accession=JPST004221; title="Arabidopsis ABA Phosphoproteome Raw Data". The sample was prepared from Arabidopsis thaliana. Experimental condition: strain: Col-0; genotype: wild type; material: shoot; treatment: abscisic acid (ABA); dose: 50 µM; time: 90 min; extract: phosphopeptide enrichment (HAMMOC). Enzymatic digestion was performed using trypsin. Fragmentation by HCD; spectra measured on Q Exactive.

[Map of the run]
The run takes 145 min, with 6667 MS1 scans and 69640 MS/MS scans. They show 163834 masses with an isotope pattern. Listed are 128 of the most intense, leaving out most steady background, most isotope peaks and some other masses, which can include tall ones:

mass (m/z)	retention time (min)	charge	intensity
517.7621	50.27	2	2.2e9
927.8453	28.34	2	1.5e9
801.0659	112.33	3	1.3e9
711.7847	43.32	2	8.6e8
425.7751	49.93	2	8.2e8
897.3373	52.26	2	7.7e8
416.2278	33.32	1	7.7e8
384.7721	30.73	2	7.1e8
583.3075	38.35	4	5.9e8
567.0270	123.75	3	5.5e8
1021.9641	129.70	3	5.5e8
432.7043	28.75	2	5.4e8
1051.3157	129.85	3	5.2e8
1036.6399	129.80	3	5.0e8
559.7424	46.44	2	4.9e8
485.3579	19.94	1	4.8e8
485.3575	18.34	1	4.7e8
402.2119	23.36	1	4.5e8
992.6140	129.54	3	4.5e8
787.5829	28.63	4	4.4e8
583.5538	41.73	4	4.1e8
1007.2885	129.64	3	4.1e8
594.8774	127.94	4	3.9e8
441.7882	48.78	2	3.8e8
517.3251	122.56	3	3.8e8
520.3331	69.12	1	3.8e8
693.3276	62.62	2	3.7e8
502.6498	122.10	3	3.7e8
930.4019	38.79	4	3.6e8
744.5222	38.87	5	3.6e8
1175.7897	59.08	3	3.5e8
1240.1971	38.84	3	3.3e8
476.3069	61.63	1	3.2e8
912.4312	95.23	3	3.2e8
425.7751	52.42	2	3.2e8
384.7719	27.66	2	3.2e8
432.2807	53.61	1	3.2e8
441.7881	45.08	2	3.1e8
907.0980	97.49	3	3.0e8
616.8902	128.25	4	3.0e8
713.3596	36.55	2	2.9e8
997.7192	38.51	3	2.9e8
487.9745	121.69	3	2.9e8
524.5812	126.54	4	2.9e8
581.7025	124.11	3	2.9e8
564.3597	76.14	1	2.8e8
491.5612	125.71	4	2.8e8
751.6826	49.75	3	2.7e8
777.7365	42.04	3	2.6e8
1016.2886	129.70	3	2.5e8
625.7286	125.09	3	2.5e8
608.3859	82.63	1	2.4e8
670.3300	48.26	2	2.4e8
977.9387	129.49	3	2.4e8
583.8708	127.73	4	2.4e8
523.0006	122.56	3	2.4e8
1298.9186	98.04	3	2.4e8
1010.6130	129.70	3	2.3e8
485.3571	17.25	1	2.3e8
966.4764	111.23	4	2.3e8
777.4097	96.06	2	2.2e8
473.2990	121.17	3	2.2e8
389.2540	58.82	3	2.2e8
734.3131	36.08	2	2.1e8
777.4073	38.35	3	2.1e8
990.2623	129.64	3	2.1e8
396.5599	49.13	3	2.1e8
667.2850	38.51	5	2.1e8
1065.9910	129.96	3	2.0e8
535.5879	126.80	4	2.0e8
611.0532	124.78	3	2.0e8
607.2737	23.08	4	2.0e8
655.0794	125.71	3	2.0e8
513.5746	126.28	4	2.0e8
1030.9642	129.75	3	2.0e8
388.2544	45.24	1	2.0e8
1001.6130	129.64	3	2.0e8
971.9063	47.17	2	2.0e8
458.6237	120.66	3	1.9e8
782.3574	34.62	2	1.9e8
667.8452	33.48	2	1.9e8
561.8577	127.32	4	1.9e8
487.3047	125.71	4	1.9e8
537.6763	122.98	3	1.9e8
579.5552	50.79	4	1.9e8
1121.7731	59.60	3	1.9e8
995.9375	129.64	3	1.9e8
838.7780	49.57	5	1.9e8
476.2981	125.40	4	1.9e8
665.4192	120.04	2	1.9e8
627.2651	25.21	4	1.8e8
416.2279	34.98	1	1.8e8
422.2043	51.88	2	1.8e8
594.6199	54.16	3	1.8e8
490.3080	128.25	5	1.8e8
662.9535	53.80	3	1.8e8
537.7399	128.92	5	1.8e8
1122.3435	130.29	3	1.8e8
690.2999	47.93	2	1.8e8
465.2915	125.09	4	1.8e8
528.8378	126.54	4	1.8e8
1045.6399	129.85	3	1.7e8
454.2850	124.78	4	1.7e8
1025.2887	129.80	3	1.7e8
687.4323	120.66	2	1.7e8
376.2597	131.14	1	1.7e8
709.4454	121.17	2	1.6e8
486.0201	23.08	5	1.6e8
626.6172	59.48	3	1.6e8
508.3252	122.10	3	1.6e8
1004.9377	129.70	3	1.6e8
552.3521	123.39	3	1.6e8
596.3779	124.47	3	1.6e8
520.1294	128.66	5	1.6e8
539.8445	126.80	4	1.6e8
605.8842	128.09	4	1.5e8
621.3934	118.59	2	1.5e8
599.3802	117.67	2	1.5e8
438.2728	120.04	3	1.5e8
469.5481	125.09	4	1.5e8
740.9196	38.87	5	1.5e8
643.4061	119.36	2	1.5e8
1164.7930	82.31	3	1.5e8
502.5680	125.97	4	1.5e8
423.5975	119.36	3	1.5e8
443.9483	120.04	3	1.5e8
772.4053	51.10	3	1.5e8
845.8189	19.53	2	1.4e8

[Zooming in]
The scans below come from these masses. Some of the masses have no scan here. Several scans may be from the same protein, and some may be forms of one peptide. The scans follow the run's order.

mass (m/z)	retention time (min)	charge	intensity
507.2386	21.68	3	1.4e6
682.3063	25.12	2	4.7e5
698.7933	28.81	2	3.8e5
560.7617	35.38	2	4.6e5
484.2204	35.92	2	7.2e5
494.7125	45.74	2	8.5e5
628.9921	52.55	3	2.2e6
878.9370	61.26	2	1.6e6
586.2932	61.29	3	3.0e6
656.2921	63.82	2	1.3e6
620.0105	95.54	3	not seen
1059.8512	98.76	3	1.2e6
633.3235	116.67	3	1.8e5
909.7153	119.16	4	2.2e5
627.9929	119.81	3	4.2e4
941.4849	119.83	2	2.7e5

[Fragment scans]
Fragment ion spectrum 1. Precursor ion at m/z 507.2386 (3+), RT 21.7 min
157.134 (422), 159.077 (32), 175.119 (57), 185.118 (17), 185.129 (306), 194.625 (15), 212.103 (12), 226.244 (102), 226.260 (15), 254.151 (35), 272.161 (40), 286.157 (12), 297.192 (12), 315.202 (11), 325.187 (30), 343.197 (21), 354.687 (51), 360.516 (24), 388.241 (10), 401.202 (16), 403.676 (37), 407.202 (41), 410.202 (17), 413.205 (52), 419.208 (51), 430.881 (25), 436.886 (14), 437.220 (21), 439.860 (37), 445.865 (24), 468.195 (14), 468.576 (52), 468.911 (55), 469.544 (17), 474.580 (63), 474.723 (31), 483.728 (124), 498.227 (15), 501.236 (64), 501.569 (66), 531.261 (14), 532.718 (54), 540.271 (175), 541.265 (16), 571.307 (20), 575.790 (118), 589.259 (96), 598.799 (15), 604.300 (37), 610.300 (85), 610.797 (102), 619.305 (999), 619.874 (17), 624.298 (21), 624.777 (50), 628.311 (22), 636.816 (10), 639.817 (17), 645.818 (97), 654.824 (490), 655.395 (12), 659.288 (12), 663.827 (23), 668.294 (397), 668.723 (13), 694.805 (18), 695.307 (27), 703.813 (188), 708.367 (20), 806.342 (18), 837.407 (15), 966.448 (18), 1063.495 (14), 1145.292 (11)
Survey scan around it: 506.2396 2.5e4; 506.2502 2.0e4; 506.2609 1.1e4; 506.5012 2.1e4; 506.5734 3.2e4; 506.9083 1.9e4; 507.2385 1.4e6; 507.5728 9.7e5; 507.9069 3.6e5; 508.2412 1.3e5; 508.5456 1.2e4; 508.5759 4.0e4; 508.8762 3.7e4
Identified fragments:
* 157.13 = a2
* 159.08 = internal AS
* 175.12 = y1
* 185.13 = b2
* 194.63 = y3^2
* 254.15 = b3-H2O
* 272.16 = b3
* 286.16 = y6-H3PO4^2
* 315.20 = a4
* 325.19 = b4-H2O
* 343.20 = b4
* 354.69 = y7-H3PO4^2
* 388.24 = y3
* 401.20 = internal SAIE
* 403.68 = y7^2
* 419.21 = y8-H3PO4^2
* 445.87 = y12^3
* 468.20 = y8^2
* 469.54 = y13^3
* 474.58 = precursor-H3PO4^3
* 483.73 = y9-H3PO4^2
* 501.24 = precursor-H2O^3
* 501.57 = precursor-H2O^3 M+1
* 532.72 = y9^2
* 540.27 = y10-H3PO4^2
* 571.31 = y6-H3PO4
* 575.79 = y11-H3PO4^2
* 589.26 = y10^2
* 619.31 = y12-H3PO4^2
* 624.78 = y11^2
* 654.82 = y13-H3PO4^2
* 659.29 = y12-H2O^2
* 668.29 = y12^2
* 694.81 = y13-H2O^2
* 695.31 = y13-H2O^2 M+1
* 703.81 = y13^2
* 708.37 = y7-H3PO4
* 806.34 = y7
* 837.41 = y8-H3PO4
* 966.45 = y9-H3PO4
Rank 1: LASAIEEHGGS(ph)GRR
Reliability: 99%
Close rivals: n/a
Protein: RanGAP1 interacting protein (Q8L869)

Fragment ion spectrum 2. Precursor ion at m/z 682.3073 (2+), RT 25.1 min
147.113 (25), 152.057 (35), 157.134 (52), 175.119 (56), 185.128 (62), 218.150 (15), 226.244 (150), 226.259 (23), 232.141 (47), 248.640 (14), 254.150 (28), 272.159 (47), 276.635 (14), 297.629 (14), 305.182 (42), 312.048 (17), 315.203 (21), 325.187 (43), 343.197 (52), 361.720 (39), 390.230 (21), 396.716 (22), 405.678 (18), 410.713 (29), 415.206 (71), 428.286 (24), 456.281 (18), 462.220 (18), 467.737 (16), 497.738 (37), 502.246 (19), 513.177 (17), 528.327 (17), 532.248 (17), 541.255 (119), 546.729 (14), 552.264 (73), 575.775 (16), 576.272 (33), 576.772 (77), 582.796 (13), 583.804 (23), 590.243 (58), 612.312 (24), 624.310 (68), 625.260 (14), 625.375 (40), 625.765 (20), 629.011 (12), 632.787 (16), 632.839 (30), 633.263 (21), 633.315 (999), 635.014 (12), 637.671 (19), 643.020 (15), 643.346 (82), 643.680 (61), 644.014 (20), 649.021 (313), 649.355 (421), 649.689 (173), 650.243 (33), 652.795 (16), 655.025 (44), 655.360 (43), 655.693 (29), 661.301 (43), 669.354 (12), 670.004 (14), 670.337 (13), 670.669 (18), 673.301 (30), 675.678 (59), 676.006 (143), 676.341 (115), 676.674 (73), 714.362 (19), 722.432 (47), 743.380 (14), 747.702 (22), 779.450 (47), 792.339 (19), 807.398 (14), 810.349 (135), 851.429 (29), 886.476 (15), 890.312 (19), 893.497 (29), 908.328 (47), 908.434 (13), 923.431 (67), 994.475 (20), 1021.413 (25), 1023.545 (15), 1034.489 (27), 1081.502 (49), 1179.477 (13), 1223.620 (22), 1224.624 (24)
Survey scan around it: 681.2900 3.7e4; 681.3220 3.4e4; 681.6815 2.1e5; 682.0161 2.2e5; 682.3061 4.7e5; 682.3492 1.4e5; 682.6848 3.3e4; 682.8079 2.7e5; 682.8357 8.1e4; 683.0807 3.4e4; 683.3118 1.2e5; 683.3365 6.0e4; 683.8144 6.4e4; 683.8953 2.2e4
Relative to scan 1, this peptide measures about 156.09 Da lighter. Shared peaks include that scan's b2, b3, b4 and y1. Moved by the same mass, divided by the ion's charge: that scan's y3 to 232.14 (y2 here), y7 to 650.24 (y6 here), y11^2 to 546.73 (y10^2 here), y12^2 to 590.24 (y11^2 here), y13^2 to 625.77 (y12^2 here).
Identified fragments:
* 157.13 = a2
* 175.12 = y1
* 185.13 = b2
* 232.14 = y2
* 254.15 = b3-H2O
* 272.16 = b3
* 276.64 = y6-H3PO4^2
* 315.20 = a4
* 325.19 = b4-H2O
* 343.20 = b4
* 405.68 = y8-H3PO4^2
* 415.21 = y5-H3PO4
* 428.29 = a5
* 456.28 = b5
* 462.22 = y9-H3PO4^2
* 497.74 = y10-H3PO4^2
* 513.18 = y5
* 541.26 = y11-H3PO4^2
* 546.73 = y10^2
* 552.26 = y6-H3PO4
* 576.77 = y12-H3PO4^2
* 590.24 = y11^2
* 625.77 = y12^2
* 633.32 = precursor-H3PO4^2
* 650.24 = y6
* 673.30 = precursor-H2O^2
* 714.36 = b7
* 810.35 = y8-H3PO4
* 851.43 = b8
* 890.31 = y8-H2O
* 908.33 = y8
* 908.43 = b9
* 923.43 = y9-H3PO4
* 994.48 = y10-H3PO4
* 1021.41 = y9
* 1034.49 = b11-H3PO4
* 1081.50 = y11-H3PO4
* 1179.48 = y11
Rank 1: LASAIEEHGGS(ph)GR
Reliability: 99%
Close rivals: n/a
Protein: RanGAP1 interacting protein (Q8L869)

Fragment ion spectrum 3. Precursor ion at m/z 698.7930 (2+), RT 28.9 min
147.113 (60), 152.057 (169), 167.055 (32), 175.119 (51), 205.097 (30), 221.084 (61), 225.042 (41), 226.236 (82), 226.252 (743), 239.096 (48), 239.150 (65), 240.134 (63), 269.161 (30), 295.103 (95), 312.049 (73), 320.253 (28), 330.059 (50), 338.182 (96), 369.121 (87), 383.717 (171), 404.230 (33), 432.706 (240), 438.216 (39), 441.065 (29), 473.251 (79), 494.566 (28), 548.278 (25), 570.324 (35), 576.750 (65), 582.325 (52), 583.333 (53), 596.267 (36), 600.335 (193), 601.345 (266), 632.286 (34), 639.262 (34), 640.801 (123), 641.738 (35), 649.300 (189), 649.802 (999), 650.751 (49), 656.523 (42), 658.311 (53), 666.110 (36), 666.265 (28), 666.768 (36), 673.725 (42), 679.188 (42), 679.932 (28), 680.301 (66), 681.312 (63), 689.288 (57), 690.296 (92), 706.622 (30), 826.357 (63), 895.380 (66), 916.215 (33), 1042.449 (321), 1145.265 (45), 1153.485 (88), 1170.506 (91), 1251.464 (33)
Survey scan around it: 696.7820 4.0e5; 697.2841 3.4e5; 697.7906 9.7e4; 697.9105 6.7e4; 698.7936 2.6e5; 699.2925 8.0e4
Identified fragments:
* 175.12 = y1
* 239.15 = b2-H2O
* 240.13 = b2-NH3
* 338.18 = y2
* 404.23 = b3
* 473.25 = b4-H3PO4
* 596.27 = y4
* 649.80 = precursor-H3PO4^2
* 826.36 = y6
* 895.38 = y7-H3PO4
* 1042.45 = y8-H3PO4
* 1170.51 = y9-H3PO4
* 1251.46 = y9-NH3
Rank 1: KQFS(ph)TEEEYR
Reliability: 98%
Close rivals: n/a
Protein: RanGAP1 interacting protein (Q8L869)

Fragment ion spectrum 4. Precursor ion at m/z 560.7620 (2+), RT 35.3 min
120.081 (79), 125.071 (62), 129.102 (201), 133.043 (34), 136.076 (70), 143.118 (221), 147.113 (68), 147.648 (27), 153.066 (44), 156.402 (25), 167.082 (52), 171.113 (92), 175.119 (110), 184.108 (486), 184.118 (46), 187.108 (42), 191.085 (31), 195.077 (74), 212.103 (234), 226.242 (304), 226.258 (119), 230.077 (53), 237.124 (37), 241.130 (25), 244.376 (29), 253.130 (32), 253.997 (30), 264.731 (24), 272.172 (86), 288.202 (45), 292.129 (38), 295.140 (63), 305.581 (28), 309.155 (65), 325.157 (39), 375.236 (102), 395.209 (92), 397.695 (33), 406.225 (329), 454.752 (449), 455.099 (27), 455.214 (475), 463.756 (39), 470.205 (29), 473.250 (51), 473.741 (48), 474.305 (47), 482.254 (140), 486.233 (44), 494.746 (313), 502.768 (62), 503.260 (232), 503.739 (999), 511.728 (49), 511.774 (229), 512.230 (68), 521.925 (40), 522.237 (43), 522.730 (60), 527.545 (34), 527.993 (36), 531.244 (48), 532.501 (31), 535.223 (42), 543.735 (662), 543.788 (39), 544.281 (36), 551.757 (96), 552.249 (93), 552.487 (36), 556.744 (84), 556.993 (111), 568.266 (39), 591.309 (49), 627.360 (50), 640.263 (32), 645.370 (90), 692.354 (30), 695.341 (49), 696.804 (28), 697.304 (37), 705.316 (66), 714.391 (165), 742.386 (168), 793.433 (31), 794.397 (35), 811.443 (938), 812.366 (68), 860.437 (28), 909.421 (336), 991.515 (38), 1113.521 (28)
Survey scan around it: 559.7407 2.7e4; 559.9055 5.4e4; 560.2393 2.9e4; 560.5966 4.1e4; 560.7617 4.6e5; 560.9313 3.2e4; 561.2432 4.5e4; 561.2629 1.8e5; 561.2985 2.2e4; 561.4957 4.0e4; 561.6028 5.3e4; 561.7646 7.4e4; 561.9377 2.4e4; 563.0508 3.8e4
Identified fragments:
* 175.12 = y1
* 184.11 = a2
* 187.11 = internal VS
* 195.08 = b2-NH3
* 212.10 = b2
* 288.20 = y2
* 292.13 = b3-NH3
* 309.16 = b3
* 375.24 = y3
* 406.23 = y8-H3PO4^2
* 454.75 = y9-H3PO4^2
* 455.21 = y8^2
* 474.31 = y4
* 503.74 = y9^2
* 511.77 = precursor-H3PO4^2
* 551.76 = precursor-H2O^2
* 552.25 = precursor-NH3^2
* 627.36 = y6-H2O
* 645.37 = y6
* 714.39 = y7-H3PO4
* 811.44 = y8-H3PO4
* 812.37 = y7
* 909.42 = y8
Rank 1: NPPS(ph)GNVSLR
Reliability: 99%
Close rivals: n/a
Protein: RanGAP1 interacting protein (Q8L869)

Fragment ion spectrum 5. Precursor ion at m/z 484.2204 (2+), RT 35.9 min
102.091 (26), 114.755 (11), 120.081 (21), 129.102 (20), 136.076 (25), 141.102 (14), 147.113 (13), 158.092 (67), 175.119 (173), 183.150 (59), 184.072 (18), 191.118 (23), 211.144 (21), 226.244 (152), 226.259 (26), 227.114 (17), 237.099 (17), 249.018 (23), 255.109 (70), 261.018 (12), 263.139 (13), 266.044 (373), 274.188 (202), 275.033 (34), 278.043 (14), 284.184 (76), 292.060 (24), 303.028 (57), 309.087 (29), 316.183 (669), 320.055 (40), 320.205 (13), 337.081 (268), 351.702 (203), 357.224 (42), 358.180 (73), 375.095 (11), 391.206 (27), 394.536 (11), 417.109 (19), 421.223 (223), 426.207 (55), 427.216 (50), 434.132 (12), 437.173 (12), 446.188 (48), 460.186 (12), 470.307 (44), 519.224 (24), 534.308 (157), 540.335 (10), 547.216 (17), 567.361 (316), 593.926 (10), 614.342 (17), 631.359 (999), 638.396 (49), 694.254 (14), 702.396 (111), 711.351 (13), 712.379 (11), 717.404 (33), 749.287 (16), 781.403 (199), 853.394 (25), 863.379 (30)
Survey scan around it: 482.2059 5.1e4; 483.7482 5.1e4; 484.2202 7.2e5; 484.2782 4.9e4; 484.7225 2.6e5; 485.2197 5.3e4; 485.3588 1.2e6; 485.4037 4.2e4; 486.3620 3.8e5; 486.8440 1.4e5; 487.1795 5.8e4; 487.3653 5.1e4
Identified fragments:
* 158.09 = y1-NH3
* 175.12 = y1
* 183.15 = internal PI-CO
* 211.14 = internal PI
* 249.02 = b2-NH3
* 266.04 = b2
* 274.19 = y2
* 284.18 = y5-CH4SO^2
* 309.09 = a3
* 316.18 = y5^2
* 320.06 = b3-NH3
* 337.08 = b3
* 351.70 = y6^2
* 357.22 = y3-CH4SO
* 358.18 = internal PIM(ox)
* 417.11 = b4-NH3
* 421.22 = y3
* 434.13 = b4
* 470.31 = y4-CH4SO
* 519.22 = a5
* 534.31 = y4
* 547.22 = b5
* 567.36 = y5-CH4SO
* 631.36 = y5
* 638.40 = y6-CH4SO
* 694.25 = b6
* 702.40 = y6
* 853.39 = y7
Rank 1: NC(triox)APIM(ox)VR
Reliability: 90%
Close rivals: n/a
Protein: L-ascorbate peroxidase 1, cytosolic (APX1, Q05431)

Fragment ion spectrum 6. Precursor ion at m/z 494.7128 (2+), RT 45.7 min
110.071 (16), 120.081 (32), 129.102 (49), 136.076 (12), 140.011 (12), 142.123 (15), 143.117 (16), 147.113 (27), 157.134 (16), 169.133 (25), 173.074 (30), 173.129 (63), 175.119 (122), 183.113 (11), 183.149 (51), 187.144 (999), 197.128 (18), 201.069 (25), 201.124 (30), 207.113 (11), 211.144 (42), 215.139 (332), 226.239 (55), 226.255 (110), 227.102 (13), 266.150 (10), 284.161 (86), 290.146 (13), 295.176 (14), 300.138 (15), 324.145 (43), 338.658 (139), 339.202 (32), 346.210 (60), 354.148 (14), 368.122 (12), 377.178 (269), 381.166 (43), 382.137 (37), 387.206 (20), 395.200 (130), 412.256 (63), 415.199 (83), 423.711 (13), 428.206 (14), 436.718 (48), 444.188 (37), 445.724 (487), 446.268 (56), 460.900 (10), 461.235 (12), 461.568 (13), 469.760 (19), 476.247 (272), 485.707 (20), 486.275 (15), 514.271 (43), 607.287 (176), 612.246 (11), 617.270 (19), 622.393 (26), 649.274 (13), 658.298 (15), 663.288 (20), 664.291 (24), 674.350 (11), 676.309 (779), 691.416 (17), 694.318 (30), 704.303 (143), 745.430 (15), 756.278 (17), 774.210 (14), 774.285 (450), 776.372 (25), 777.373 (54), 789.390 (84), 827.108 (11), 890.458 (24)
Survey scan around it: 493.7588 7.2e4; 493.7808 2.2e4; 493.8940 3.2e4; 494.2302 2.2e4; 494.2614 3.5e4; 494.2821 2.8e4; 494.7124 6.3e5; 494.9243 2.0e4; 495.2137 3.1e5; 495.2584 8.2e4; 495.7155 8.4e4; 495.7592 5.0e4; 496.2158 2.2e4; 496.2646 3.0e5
Identified fragments:
* 175.12 = y1
* 187.14 = a2
* 197.13 = b2-H2O
* 215.14 = b2
* 284.16 = b3-H3PO4
* 290.15 = y2
* 338.66 = y6-H3PO4^2
* 377.18 = y3
* 382.14 = b3
* 395.20 = y7-H3PO4^2
* 415.20 = b4-H3PO4
* 444.19 = y7^2
* 445.72 = precursor-H3PO4^2
* 476.25 = y4
* 485.71 = precursor-H2O^2
* 514.27 = b5-H3PO4
* 607.29 = y5
* 612.25 = b5
* 676.31 = y6-H3PO4
* 756.28 = y6-H2O
* 774.29 = y6
* 789.39 = y7-H3PO4
Rank 1: TLS(ph)MVSDR
Reliability: 99%
Close rivals: n/a
Protein: RanGAP1 interacting protein (Q8L869)

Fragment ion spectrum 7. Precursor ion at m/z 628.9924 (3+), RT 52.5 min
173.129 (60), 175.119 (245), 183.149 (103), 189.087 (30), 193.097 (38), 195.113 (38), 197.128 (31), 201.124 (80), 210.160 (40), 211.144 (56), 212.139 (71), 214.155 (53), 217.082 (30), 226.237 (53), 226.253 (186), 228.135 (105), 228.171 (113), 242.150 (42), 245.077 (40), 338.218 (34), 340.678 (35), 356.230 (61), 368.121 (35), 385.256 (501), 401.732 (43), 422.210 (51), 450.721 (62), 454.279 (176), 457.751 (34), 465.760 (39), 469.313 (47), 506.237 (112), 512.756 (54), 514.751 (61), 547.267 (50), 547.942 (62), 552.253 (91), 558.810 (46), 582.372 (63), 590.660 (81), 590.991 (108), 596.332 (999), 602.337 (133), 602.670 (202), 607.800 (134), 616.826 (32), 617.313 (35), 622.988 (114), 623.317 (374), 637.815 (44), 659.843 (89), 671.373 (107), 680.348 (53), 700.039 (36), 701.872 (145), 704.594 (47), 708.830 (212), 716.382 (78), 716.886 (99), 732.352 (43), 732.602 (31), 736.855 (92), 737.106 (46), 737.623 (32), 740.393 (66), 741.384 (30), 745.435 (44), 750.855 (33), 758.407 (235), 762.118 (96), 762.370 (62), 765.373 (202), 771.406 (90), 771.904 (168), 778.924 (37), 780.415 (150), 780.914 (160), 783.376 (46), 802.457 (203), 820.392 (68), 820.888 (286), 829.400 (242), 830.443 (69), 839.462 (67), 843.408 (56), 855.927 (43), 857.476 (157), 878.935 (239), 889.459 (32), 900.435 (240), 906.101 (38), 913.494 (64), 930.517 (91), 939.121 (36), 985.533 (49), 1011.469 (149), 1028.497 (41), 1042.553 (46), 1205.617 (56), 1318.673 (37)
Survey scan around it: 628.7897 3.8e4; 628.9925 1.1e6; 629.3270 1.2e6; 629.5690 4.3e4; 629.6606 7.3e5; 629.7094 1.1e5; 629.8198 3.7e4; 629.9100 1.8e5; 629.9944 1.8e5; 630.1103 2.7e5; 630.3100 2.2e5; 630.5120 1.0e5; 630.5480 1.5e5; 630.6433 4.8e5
Identified fragments:
* 173.13 = internal LS-CO
* 175.12 = y1
* 201.12 = internal LS
* 210.16 = b2-H2O
* 211.14 = b2-NH3
* 214.16 = internal QL-CO
* 228.14 = internal VQ
* 228.17 = b2
* 242.15 = internal QL
* 338.22 = b3-H2O
* 340.68 = y5^2
* 356.23 = b3
* 385.26 = y3
* 401.73 = y7-H3PO4^2
* 422.21 = y6^2
* 450.72 = y7^2
* 454.28 = y4-H3PO4
* 465.76 = y8-H3PO4^2
* 469.31 = b4
* 506.24 = y8-NH3^2
* 514.75 = y8^2
* 552.25 = y4
* 558.81 = y10-H3PO4^2
* 582.37 = y5-H3PO4
* 596.33 = precursor-H3PO4^3
* 607.80 = y10^2
* 622.99 = precursor-H2O^3
* 623.32 = precursor-NH3^3
* 659.84 = y12-H3PO4^2
* 671.37 = b6
* 680.35 = y5
* 701.87 = b13-H3PO4^2
* 708.83 = y12^2
* 716.38 = y13-H3PO4^2
* 716.89 = y13-H3PO4^2 M+1
* 740.39 = b7-H2O
* 741.38 = b7-NH3
* 745.44 = y6-H3PO4
* 750.86 = b13^2
* 758.41 = b7
* 765.37 = y13^2
* 780.42 = y14-H3PO4^2
* 780.91 = y14-H3PO4^2 M+1
* 802.46 = y7-H3PO4
* 820.39 = y14-H2O^2
* 820.89 = y14-NH3^2
* 829.40 = y14^2
* 839.46 = b8-H2O
* 843.41 = y6
* 855.93 = b15^2
* 857.48 = b8
* 878.94 = y15^2
* 900.44 = y7
* 930.52 = y8-H3PO4
* 985.53 = b9
* 1011.47 = y8-NH3
* 1028.50 = y8
* 1042.55 = b10
* 1205.62 = b11
* 1318.67 = y12-H3PO4
Rank 1: KVQLSDSVQGYKS(ph)PLR
Reliability: 99%
Close rivals: n/a
Protein: RanGAP1 interacting protein (Q8L869)

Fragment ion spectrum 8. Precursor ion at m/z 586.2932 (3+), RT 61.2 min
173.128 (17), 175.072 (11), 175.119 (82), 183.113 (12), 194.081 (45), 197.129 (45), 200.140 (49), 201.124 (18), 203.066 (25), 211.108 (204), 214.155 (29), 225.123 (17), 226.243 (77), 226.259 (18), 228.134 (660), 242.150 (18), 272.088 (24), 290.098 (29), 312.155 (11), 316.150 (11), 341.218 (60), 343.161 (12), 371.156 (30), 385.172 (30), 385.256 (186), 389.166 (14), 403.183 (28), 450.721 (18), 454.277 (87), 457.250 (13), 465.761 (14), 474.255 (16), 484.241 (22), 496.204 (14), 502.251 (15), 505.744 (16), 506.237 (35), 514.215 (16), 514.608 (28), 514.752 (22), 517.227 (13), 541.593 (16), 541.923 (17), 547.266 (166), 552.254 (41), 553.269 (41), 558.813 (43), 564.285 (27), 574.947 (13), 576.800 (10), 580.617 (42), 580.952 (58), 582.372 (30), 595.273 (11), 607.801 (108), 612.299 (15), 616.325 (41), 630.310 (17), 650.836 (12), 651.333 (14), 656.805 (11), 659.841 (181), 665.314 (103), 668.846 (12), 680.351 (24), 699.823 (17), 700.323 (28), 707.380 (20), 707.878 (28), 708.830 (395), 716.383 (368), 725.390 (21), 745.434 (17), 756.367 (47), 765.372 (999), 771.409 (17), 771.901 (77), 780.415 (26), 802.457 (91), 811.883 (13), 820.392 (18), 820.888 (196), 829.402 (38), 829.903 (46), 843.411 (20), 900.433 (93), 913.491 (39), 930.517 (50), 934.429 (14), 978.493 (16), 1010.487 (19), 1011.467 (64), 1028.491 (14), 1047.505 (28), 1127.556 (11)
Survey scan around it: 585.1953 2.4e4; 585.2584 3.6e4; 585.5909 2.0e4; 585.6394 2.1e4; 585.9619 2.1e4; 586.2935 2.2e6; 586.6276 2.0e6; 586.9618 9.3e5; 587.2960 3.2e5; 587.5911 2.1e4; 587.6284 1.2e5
Relative to scan 7, the neutral mass is about 128.10 Da lighter. The peaks in common include scan 7's y7, y7^2, y8, y8^2, y10^2, y12^2, y13^2 and y14^2. Shifted by that mass: scan 7's b3 to 228.13 (b2 here), b4 to 341.22 (b3 here), b7 to 630.31 (b6 here).
Identified fragments:
* 173.13 = internal LS-CO
* 175.07 = internal SD-CO
* 175.12 = y1
* 183.11 = internal LS-H2O
* 200.14 = a2
* 201.12 = internal LS
* 203.07 = internal SD
* 211.11 = b2-NH3
* 214.16 = internal QL-CO
* 228.13 = b2
* 242.15 = internal QL
* 272.09 = internal SDS-H2O
* 290.10 = internal SDS
* 316.15 = internal LSD
* 341.22 = b3
* 385.26 = y3
* 389.17 = internal SDSV
* 403.18 = internal LSDS
* 450.72 = y7^2
* 454.28 = y4-H3PO4
* 465.76 = y8-H3PO4^2
* 505.74 = y8-H2O^2
* 506.24 = y8-NH3^2
* 514.75 = y8^2
* 552.25 = y4
* 553.27 = y14^3
* 558.81 = y10-H3PO4^2
* 564.29 = y9^2
* 580.62 = precursor-NH3^3
* 580.95 = precursor-NH3^3 M+1
* 582.37 = y5-H3PO4
* 607.80 = y10^2
* 612.30 = b6-H2O
* 616.33 = y11-H3PO4^2
* 630.31 = b6
* 656.81 = y11-NH3^2
* 659.84 = y12-H3PO4^2
* 665.31 = y11^2
* 680.35 = y5
* 699.82 = y12-H2O^2
* 700.32 = y12-NH3^2
* 708.83 = y12^2
* 716.38 = y13-H3PO4^2
* 745.43 = y6-H3PO4
* 756.37 = y13-H2O^2
* 765.37 = y13^2
* 780.42 = y14-H3PO4^2
* 802.46 = y7-H3PO4
* 820.39 = y14-H2O^2
* 820.89 = y14-NH3^2
* 829.40 = y14^2
* 829.90 = y14^2 M+1
* 843.41 = y6
* 900.43 = y7
* 930.52 = y8-H3PO4
* 1010.49 = y8-H2O
* 1011.47 = y8-NH3
* 1028.49 = y8
* 1127.56 = y9
Rank 1: VQLSDSVQGYKS(ph)PLR
Reliability: 99%
Close rivals: n/a
Protein: RanGAP1 interacting protein (Q8L869)

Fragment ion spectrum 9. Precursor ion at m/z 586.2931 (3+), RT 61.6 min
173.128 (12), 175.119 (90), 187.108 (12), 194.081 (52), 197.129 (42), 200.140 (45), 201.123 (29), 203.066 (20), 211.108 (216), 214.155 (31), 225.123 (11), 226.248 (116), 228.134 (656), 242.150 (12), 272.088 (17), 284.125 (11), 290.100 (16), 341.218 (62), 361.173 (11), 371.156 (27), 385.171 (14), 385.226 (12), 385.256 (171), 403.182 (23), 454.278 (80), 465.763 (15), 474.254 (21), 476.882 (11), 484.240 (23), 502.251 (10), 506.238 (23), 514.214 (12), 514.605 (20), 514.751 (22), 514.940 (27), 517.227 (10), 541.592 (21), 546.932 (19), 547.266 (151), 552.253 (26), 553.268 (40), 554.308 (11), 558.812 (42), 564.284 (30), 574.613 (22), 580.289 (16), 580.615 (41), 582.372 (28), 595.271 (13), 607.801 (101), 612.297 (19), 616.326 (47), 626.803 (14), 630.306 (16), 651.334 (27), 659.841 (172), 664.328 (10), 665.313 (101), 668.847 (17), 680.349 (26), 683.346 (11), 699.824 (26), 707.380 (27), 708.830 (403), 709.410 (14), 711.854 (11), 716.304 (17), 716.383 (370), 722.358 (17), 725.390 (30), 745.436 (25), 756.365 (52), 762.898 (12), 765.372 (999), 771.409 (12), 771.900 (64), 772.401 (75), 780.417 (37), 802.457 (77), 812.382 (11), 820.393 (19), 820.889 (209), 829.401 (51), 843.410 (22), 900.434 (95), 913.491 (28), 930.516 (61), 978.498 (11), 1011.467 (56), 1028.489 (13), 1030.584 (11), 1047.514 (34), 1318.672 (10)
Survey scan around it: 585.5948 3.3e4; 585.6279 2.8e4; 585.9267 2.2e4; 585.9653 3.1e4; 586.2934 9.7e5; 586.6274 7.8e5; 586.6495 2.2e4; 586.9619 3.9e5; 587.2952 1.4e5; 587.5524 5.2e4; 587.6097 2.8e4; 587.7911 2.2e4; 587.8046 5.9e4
Same precursor as scan 8 and at about the same time. The peaks in common include that scan's y8^2, y9^2, y10^2, y11^2, y12^2, y13^2, y14^2 and y14^3.
Identified fragments:
* 173.13 = internal LS-CO
* 175.12 = y1
* 187.11 = internal SV
* 200.14 = a2
* 201.12 = internal LS
* 203.07 = internal SD
* 211.11 = b2-NH3
* 214.16 = internal QL-CO
* 228.13 = b2
* 242.15 = internal QL
* 272.09 = internal SDS-H2O
* 290.10 = internal SDS
* 341.22 = b3
* 385.26 = y3
* 403.18 = internal LSDS
* 454.28 = y4-H3PO4
* 465.76 = y8-H3PO4^2
* 506.24 = y8-NH3^2
* 514.75 = y8^2
* 552.25 = y4
* 553.27 = y14^3
* 558.81 = y10-H3PO4^2
* 564.28 = y9^2
* 580.29 = precursor-H2O^3
* 580.62 = precursor-NH3^3
* 582.37 = y5-H3PO4
* 607.80 = y10^2
* 612.30 = b6-H2O
* 616.33 = y11-H3PO4^2
* 630.31 = b6
* 659.84 = y12-H3PO4^2
* 665.31 = y11^2
* 680.35 = y5
* 699.82 = y12-H2O^2
* 708.83 = y12^2
* 716.38 = y13-H3PO4^2
* 745.44 = y6-H3PO4
* 756.37 = y13-H2O^2
* 765.37 = y13^2
* 780.42 = y14-H3PO4^2
* 802.46 = y7-H3PO4
* 820.39 = y14-H2O^2
* 820.89 = y14-NH3^2
* 829.40 = y14^2
* 843.41 = y6
* 900.43 = y7
* 930.52 = y8-H3PO4
* 1011.47 = y8-NH3
* 1028.49 = y8
* 1318.67 = y12-H3PO4
Rank 1: VQLSDSVQGYKS(ph)PLR
Reliability: 99%
Close rivals: n/a
Protein: RanGAP1 interacting protein (Q8L869)

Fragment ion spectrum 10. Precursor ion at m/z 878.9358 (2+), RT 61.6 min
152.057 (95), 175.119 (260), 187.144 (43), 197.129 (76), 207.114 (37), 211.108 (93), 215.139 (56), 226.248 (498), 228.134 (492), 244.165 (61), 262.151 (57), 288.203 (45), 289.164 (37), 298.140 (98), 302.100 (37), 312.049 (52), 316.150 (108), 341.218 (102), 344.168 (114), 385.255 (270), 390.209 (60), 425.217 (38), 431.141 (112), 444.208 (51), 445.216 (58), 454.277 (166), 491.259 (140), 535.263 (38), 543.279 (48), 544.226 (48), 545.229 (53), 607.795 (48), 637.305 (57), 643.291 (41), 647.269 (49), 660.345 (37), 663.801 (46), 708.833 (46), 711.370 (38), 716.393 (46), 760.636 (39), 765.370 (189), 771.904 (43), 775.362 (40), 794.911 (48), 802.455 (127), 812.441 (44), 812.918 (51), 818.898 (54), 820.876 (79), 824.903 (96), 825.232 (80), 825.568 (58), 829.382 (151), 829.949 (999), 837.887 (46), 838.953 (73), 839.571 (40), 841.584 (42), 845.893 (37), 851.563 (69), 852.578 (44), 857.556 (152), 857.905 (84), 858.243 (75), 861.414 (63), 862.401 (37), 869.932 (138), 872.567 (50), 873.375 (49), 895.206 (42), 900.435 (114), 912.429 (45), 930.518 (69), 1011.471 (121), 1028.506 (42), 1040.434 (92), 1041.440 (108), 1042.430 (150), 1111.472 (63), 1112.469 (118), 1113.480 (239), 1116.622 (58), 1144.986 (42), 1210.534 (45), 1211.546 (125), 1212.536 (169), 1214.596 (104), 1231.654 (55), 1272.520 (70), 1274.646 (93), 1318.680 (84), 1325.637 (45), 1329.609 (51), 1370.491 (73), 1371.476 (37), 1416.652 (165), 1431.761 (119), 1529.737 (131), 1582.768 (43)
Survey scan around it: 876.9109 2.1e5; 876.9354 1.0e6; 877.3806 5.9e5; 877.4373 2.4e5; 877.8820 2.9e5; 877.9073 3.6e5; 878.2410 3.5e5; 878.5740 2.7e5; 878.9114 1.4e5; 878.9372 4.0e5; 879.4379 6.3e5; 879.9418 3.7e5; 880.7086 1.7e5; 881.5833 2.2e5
The same neutral mass as scan 9, at another charge and at about the same time. Recurring here: scan 9's b3, y1, y3, y7, y8, y10^2, y12^2 and y13^2.
Identified fragments:
* 175.12 = y1
* 211.11 = b2-NH3
* 228.13 = b2
* 288.20 = y2
* 298.14 = internal LSD-H2O
* 316.15 = internal LSD
* 341.22 = b3
* 385.26 = y3
* 444.21 = internal QLSD
* 454.28 = y4-H3PO4
* 543.28 = b5
* 607.80 = y10^2
* 708.83 = y12^2
* 711.37 = b7-H2O
* 765.37 = y13^2
* 802.46 = y7-H3PO4
* 829.95 = precursor-H3PO4^2
* 869.93 = precursor-H2O^2
* 900.44 = y7
* 930.52 = y8-H3PO4
* 1011.47 = y8-NH3
* 1028.51 = y8
* 1116.62 = y10-H3PO4
* 1214.60 = y10
* 1231.65 = y11-H3PO4
* 1274.65 = b12-H3PO4
* 1318.68 = y12-H3PO4
* 1329.61 = y11
* 1416.65 = y12
* 1431.76 = y13-H3PO4
* 1529.74 = y13
* 1582.77 = b14
Rank 1: VQLSDSVQGYKS(ph)PLR
Reliability: 99%
Close rivals: n/a
Protein: RanGAP1 interacting protein (Q8L869)

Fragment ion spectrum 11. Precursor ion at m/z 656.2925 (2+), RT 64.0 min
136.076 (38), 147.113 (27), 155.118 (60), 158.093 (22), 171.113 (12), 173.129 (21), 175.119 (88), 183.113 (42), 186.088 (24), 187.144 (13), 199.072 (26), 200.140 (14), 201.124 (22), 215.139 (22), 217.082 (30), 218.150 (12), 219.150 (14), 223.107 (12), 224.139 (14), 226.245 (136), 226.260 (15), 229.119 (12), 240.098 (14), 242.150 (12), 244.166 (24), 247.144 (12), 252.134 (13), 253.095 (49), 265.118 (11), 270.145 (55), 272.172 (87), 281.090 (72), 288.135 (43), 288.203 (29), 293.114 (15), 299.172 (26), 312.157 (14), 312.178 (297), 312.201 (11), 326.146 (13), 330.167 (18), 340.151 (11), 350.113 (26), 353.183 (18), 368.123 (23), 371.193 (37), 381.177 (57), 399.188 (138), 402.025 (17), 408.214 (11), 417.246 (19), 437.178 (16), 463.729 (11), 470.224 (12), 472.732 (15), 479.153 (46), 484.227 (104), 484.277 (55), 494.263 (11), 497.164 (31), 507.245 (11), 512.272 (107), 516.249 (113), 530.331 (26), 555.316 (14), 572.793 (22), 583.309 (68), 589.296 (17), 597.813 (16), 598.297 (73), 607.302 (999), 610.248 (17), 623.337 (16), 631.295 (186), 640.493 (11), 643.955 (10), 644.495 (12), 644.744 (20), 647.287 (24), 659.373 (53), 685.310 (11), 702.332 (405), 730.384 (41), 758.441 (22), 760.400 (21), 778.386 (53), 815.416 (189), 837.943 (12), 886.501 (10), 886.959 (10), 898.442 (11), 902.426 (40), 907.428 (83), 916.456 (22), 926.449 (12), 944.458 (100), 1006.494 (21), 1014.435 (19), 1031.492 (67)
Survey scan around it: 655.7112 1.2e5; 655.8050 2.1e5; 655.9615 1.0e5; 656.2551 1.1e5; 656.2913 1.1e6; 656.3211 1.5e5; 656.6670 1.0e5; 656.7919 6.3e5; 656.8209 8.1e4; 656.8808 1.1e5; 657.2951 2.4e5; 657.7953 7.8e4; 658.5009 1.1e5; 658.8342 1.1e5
Identified fragments:
* 158.09 = y1-NH3
* 173.13 = internal LS-CO
* 175.12 = y1
* 183.11 = b2-H3PO4
* 199.07 = internal SE-H2O
* 201.12 = internal LS
* 217.08 = internal SE
* 253.10 = a2
* 270.15 = b3-H3PO4
* 281.09 = b2
* 312.16 = internal LSE-H2O
* 312.18 = y2
* 330.17 = internal LSE
* 350.11 = b3-H2O
* 368.12 = b3
* 399.19 = b4-H3PO4
* 408.21 = y7^2
* 463.73 = y8-H2O^2
* 472.73 = y8^2
* 479.15 = b4-H2O
* 484.23 = y4
* 497.16 = b4
* 507.25 = y9-H2O^2
* 512.27 = b5-H3PO4
* 516.25 = y9^2
* 572.79 = y10^2
* 583.31 = b6-H3PO4
* 607.30 = precursor-H3PO4^2
* 610.25 = b5
* 631.30 = y5
* 647.29 = precursor-H2O^2
* 685.31 = y6-NH3
* 702.33 = y6
* 730.38 = b7-H3PO4
* 815.42 = y7
* 902.43 = b9-H3PO4
* 926.45 = y8-H2O
* 944.46 = y8
* 1031.49 = y9
Rank 1: S(ph)LSEIAFGDHR
Reliability: 99%
Close rivals: n/a
Protein: RanGAP1 interacting protein (Q8L869)

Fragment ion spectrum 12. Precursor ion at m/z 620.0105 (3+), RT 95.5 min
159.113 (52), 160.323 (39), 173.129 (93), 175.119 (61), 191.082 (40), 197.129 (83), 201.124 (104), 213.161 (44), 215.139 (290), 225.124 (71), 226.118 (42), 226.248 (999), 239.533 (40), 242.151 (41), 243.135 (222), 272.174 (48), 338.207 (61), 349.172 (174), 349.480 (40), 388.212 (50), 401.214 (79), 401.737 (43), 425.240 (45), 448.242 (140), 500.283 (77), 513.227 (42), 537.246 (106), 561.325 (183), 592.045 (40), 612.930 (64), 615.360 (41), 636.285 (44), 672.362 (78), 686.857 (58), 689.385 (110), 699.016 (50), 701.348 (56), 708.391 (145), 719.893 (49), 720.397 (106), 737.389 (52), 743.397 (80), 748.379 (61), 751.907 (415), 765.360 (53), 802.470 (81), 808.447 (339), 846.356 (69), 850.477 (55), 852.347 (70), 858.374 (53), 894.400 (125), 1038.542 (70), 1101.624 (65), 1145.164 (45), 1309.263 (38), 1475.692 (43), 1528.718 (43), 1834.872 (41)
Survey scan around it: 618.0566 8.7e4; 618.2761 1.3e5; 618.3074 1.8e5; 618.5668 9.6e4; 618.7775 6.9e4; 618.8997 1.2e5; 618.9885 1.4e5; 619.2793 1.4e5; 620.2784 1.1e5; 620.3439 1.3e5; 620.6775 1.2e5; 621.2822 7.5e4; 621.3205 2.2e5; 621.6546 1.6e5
Identified fragments:
* 173.13 = internal LS-CO
* 201.12 = internal LS
* 213.16 = internal LV
* 215.14 = a2
* 225.12 = b2-H2O
* 242.15 = internal LQ
* 243.14 = b2
* 338.21 = b3-H2O
* 349.17 = y3
* 401.74 = y7^2
* 425.24 = b4-H2O
* 448.24 = y4
* 561.33 = y5
* 615.36 = y11^2
* 672.36 = y6-NH3
* 689.39 = y6
* 708.39 = y13^2
* 743.40 = y14-NH3^2
* 751.91 = y14^2
* 802.47 = y7
* 808.45 = y15^2
* 1038.54 = b10-H2O
* 1101.62 = y10
Rank 1: ELLSGEKEGLLQLVSDK
Reliability: 99%
Close rivals: n/a
Protein: L-ascorbate peroxidase 1, cytosolic (APX1, Q05431)

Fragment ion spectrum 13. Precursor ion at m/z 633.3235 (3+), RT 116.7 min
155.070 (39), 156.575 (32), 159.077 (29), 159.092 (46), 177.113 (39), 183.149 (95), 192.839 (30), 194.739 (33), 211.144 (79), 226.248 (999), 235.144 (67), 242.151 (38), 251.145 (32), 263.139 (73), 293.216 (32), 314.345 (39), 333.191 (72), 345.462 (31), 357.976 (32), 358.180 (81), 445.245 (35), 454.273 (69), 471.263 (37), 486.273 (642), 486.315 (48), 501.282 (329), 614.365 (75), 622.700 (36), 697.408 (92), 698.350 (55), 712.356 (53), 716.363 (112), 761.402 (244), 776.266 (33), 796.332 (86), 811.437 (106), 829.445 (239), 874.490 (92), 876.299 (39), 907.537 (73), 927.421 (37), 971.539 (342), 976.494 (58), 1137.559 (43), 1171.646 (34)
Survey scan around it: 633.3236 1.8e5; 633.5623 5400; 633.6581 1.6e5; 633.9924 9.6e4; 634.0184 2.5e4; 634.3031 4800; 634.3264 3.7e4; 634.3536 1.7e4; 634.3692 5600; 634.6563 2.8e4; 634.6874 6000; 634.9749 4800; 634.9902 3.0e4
Identified fragments:
* 159.09 = Imm-W
* 183.15 = internal LP-CO
* 211.14 = internal LP
* 235.14 = a2
* 251.15 = y4^2
* 263.14 = b2
* 333.19 = y2
* 358.18 = internal PLM(ox)
* 445.25 = b4-H3PO4
* 454.27 = y8-CH4SO^2
* 471.26 = internal LPLM(ox)
* 486.27 = y8^2
* 501.28 = y4
* 614.37 = y5
* 697.41 = y6-CH4SO
* 716.36 = b7-H3PO4
* 761.40 = y6
* 796.33 = b7-H2O
* 829.45 = b8-H3PO4
* 874.49 = y7
* 907.54 = y8-CH4SO
* 927.42 = b8
* 971.54 = y8
* 1137.56 = b10
* 1171.65 = y10
Rank 1: VYLS(ph)PSSLPLM(ox)IPAWK
Reliability: 95%
Close rivals: n/a
Protein: RanGAP1 interacting protein (Q8L869)

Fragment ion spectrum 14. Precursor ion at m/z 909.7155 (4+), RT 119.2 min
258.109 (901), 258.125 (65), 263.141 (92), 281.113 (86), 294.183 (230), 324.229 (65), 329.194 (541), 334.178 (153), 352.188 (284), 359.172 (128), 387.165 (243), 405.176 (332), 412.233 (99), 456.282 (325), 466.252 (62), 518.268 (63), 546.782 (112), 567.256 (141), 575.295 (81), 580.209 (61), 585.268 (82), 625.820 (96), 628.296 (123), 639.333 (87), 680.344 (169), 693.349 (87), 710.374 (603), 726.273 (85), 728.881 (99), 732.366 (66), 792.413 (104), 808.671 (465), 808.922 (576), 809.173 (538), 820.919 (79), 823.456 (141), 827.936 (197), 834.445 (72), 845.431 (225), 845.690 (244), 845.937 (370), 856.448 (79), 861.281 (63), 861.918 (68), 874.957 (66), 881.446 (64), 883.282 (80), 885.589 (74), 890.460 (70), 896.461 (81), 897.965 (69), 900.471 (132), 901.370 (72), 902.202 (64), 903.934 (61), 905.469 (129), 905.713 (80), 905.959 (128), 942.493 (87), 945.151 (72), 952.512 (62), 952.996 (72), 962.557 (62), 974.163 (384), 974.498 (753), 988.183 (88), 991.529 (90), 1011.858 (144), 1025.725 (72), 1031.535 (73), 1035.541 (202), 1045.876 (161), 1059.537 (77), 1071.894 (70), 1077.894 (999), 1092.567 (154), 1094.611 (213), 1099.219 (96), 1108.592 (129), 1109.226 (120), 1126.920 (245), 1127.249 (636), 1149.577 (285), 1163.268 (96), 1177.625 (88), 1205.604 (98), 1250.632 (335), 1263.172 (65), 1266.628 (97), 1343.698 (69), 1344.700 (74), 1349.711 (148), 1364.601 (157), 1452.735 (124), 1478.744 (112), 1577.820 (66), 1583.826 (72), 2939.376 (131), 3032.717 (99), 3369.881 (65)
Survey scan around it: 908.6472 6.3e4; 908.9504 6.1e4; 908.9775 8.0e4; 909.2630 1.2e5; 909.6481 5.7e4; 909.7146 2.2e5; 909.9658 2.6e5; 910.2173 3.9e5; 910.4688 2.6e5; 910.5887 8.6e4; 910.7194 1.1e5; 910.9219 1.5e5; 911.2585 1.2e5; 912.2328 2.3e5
Identified fragments:
* 258.11 = b2
* 329.19 = y3
* 387.17 = b3-H2O
* 405.18 = b3
* 412.23 = y7^2
* 466.25 = y4
* 518.27 = y9^2
* 546.78 = y10^2
* 575.30 = y11^2
* 585.27 = b5-H2O
* 625.82 = y12^2
* 693.35 = y6-NH3
* 710.37 = y6
* 808.67 = y31^4
* 808.92 = y31^4 M+1
* 809.17 = y31^4 M+2
* 823.46 = y7
* 905.47 = precursor-NH3^4
* 905.71 = precursor-NH3^4 M+1
* 905.96 = precursor-NH3^4 M+2
* 945.15 = y27^3
* 952.51 = y19^2
* 974.16 = y28^3
* 974.50 = y28^3 M+1
* 1011.86 = y29^3
* 1035.54 = y9
* 1077.89 = y31^3
* 1092.57 = y10
* 1108.59 = y22^2
* 1126.92 = y32^3
* 1127.25 = y32^3 M+1
* 1149.58 = y11
* 1250.63 = y12
* 1343.70 = y26^2
* 1349.71 = y13
* 1478.74 = y14
* 1577.82 = y15
Rank 1: EQFPTISFADFHQLAGVVAVEVTGGPDIPFHPGR
Reliability: 99%
Close rivals: n/a
Protein: L-ascorbate peroxidase 1, cytosolic (APX1, Q05431)

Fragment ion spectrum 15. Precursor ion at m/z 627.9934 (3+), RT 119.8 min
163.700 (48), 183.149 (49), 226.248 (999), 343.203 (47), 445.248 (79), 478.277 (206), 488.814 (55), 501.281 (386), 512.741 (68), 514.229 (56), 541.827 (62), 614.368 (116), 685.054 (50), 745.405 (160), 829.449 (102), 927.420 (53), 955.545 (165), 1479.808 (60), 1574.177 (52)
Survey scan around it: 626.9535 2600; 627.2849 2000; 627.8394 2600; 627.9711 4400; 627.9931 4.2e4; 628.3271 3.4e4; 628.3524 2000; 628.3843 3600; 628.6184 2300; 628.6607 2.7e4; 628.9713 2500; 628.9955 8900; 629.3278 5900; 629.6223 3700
Against scan 13, this peptide measures about 15.99 Da lighter. The peaks in common include that scan's b8, y4 and y5. Shifted by that mass, divided by the ion's charge: that scan's y6 to 745.41, y8 to 955.55, y8^2 to 478.28.
Identified fragments:
* 445.25 = b4-H3PO4
* 478.28 = y8^2
* 501.28 = y4
* 614.37 = y5
* 745.41 = y6
* 829.45 = b8-H3PO4
* 927.42 = b8
* 955.55 = y8
Rank 1: VYLS(ph)PSSLPLMIPAWK
Reliability: 75%
Close rivals: VYLSPS(ph)SLPLMIPAWK, 10%; VYLSPSS(ph)LPLMIPAWK, 5%
Protein: RanGAP1 interacting protein (Q8L869)

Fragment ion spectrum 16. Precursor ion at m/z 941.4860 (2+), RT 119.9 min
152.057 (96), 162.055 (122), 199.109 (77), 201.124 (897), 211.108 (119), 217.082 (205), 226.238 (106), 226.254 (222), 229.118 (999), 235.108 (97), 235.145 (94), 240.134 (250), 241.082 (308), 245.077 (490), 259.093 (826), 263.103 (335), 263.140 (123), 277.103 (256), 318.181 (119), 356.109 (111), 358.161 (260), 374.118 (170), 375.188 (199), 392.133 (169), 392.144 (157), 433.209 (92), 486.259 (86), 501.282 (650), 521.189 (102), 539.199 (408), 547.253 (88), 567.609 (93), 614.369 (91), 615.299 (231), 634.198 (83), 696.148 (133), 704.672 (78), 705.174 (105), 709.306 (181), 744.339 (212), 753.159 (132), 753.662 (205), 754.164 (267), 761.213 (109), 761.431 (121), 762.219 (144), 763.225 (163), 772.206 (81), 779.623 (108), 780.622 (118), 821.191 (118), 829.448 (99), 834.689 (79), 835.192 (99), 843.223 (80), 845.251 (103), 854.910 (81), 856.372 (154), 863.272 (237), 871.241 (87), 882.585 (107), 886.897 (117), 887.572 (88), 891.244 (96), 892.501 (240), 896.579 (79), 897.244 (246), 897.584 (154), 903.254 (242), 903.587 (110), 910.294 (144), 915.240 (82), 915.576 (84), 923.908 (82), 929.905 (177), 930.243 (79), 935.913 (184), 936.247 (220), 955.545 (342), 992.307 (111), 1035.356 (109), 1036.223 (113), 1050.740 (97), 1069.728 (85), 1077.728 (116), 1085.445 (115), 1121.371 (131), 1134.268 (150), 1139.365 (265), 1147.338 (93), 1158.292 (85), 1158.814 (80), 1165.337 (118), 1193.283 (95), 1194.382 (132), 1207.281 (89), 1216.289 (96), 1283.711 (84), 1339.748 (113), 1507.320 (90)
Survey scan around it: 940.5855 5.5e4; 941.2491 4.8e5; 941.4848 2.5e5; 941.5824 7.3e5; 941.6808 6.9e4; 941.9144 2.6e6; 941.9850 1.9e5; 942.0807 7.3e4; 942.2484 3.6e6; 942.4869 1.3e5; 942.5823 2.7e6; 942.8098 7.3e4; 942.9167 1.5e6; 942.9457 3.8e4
Relative to scan 13, this peptide measures about 15.99 Da lighter. The peaks in common include scan 13's b2, y4 and y5. Moved by the same mass: that scan's y8 to 955.55.
Identified fragments:
* 235.15 = a2
* 263.14 = b2
* 501.28 = y4
* 614.37 = y5
* 761.43 = y14-H3PO4^2
* 829.45 = b8-H3PO4
* 892.50 = precursor-H3PO4^2
* 955.55 = y8
* 1283.71 = b12-H3PO4
* 1339.75 = y12
Rank 1: VYLS(ph)PSSLPLMIPAWK
Reliability: 85%
Close rivals: n/a
Protein: RanGAP1 interacting protein (Q8L869)

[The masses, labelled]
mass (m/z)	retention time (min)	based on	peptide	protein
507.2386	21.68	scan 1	LASAIEEHGGS(ph)GRR	RanGAP1 interacting protein (Q8L869)
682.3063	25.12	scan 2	LASAIEEHGGS(ph)GR	RanGAP1 interacting protein (Q8L869)
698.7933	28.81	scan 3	KQFS(ph)TEEEYR	RanGAP1 interacting protein (Q8L869)
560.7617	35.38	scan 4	NPPS(ph)GNVSLR	RanGAP1 interacting protein (Q8L869)
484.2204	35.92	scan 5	NC(triox)APIM(ox)VR	APX1
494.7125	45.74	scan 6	TLS(ph)MVSDR	RanGAP1 interacting protein (Q8L869)
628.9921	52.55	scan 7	KVQLSDSVQGYKS(ph)PLR	RanGAP1 interacting protein (Q8L869)
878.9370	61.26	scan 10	VQLSDSVQGYKS(ph)PLR	RanGAP1 interacting protein (Q8L869)
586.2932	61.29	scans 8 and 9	VQLSDSVQGYKS(ph)PLR	RanGAP1 interacting protein (Q8L869)
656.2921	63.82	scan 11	S(ph)LSEIAFGDHR	RanGAP1 interacting protein (Q8L869)
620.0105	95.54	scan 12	ELLSGEKEGLLQLVSDK	APX1
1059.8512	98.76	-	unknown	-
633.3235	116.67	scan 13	VYLS(ph)PSSLPLM(ox)IPAWK	RanGAP1 interacting protein (Q8L869)
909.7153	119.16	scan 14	EQFPTISFADFHQLAGVVAVEVTGGPDIPFHPGR	APX1
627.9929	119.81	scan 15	VYLS(ph)PSSLPLMIPAWK (site uncertain)	RanGAP1 interacting protein (Q8L869)
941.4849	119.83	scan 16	VYLS(ph)PSSLPLMIPAWK	RanGAP1 interacting protein (Q8L869)

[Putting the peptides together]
- Scans 1, 2, 3, 4, 6, 7, 8, 9, 10, 11, 13, 15 and 16: 9 peptides of RanGAP1 interacting protein (Q8L869). These scans cover residues 16-31, 123-138, 432-476 and 510-517 of its 708 residues.
- Scans 5, 12 and 14: 3 peptides of L-ascorbate peroxidase 1, cytosolic (APX1, Q05431). These scans cover residues 31-38, 86-119 and 193-209 of its 250 residues.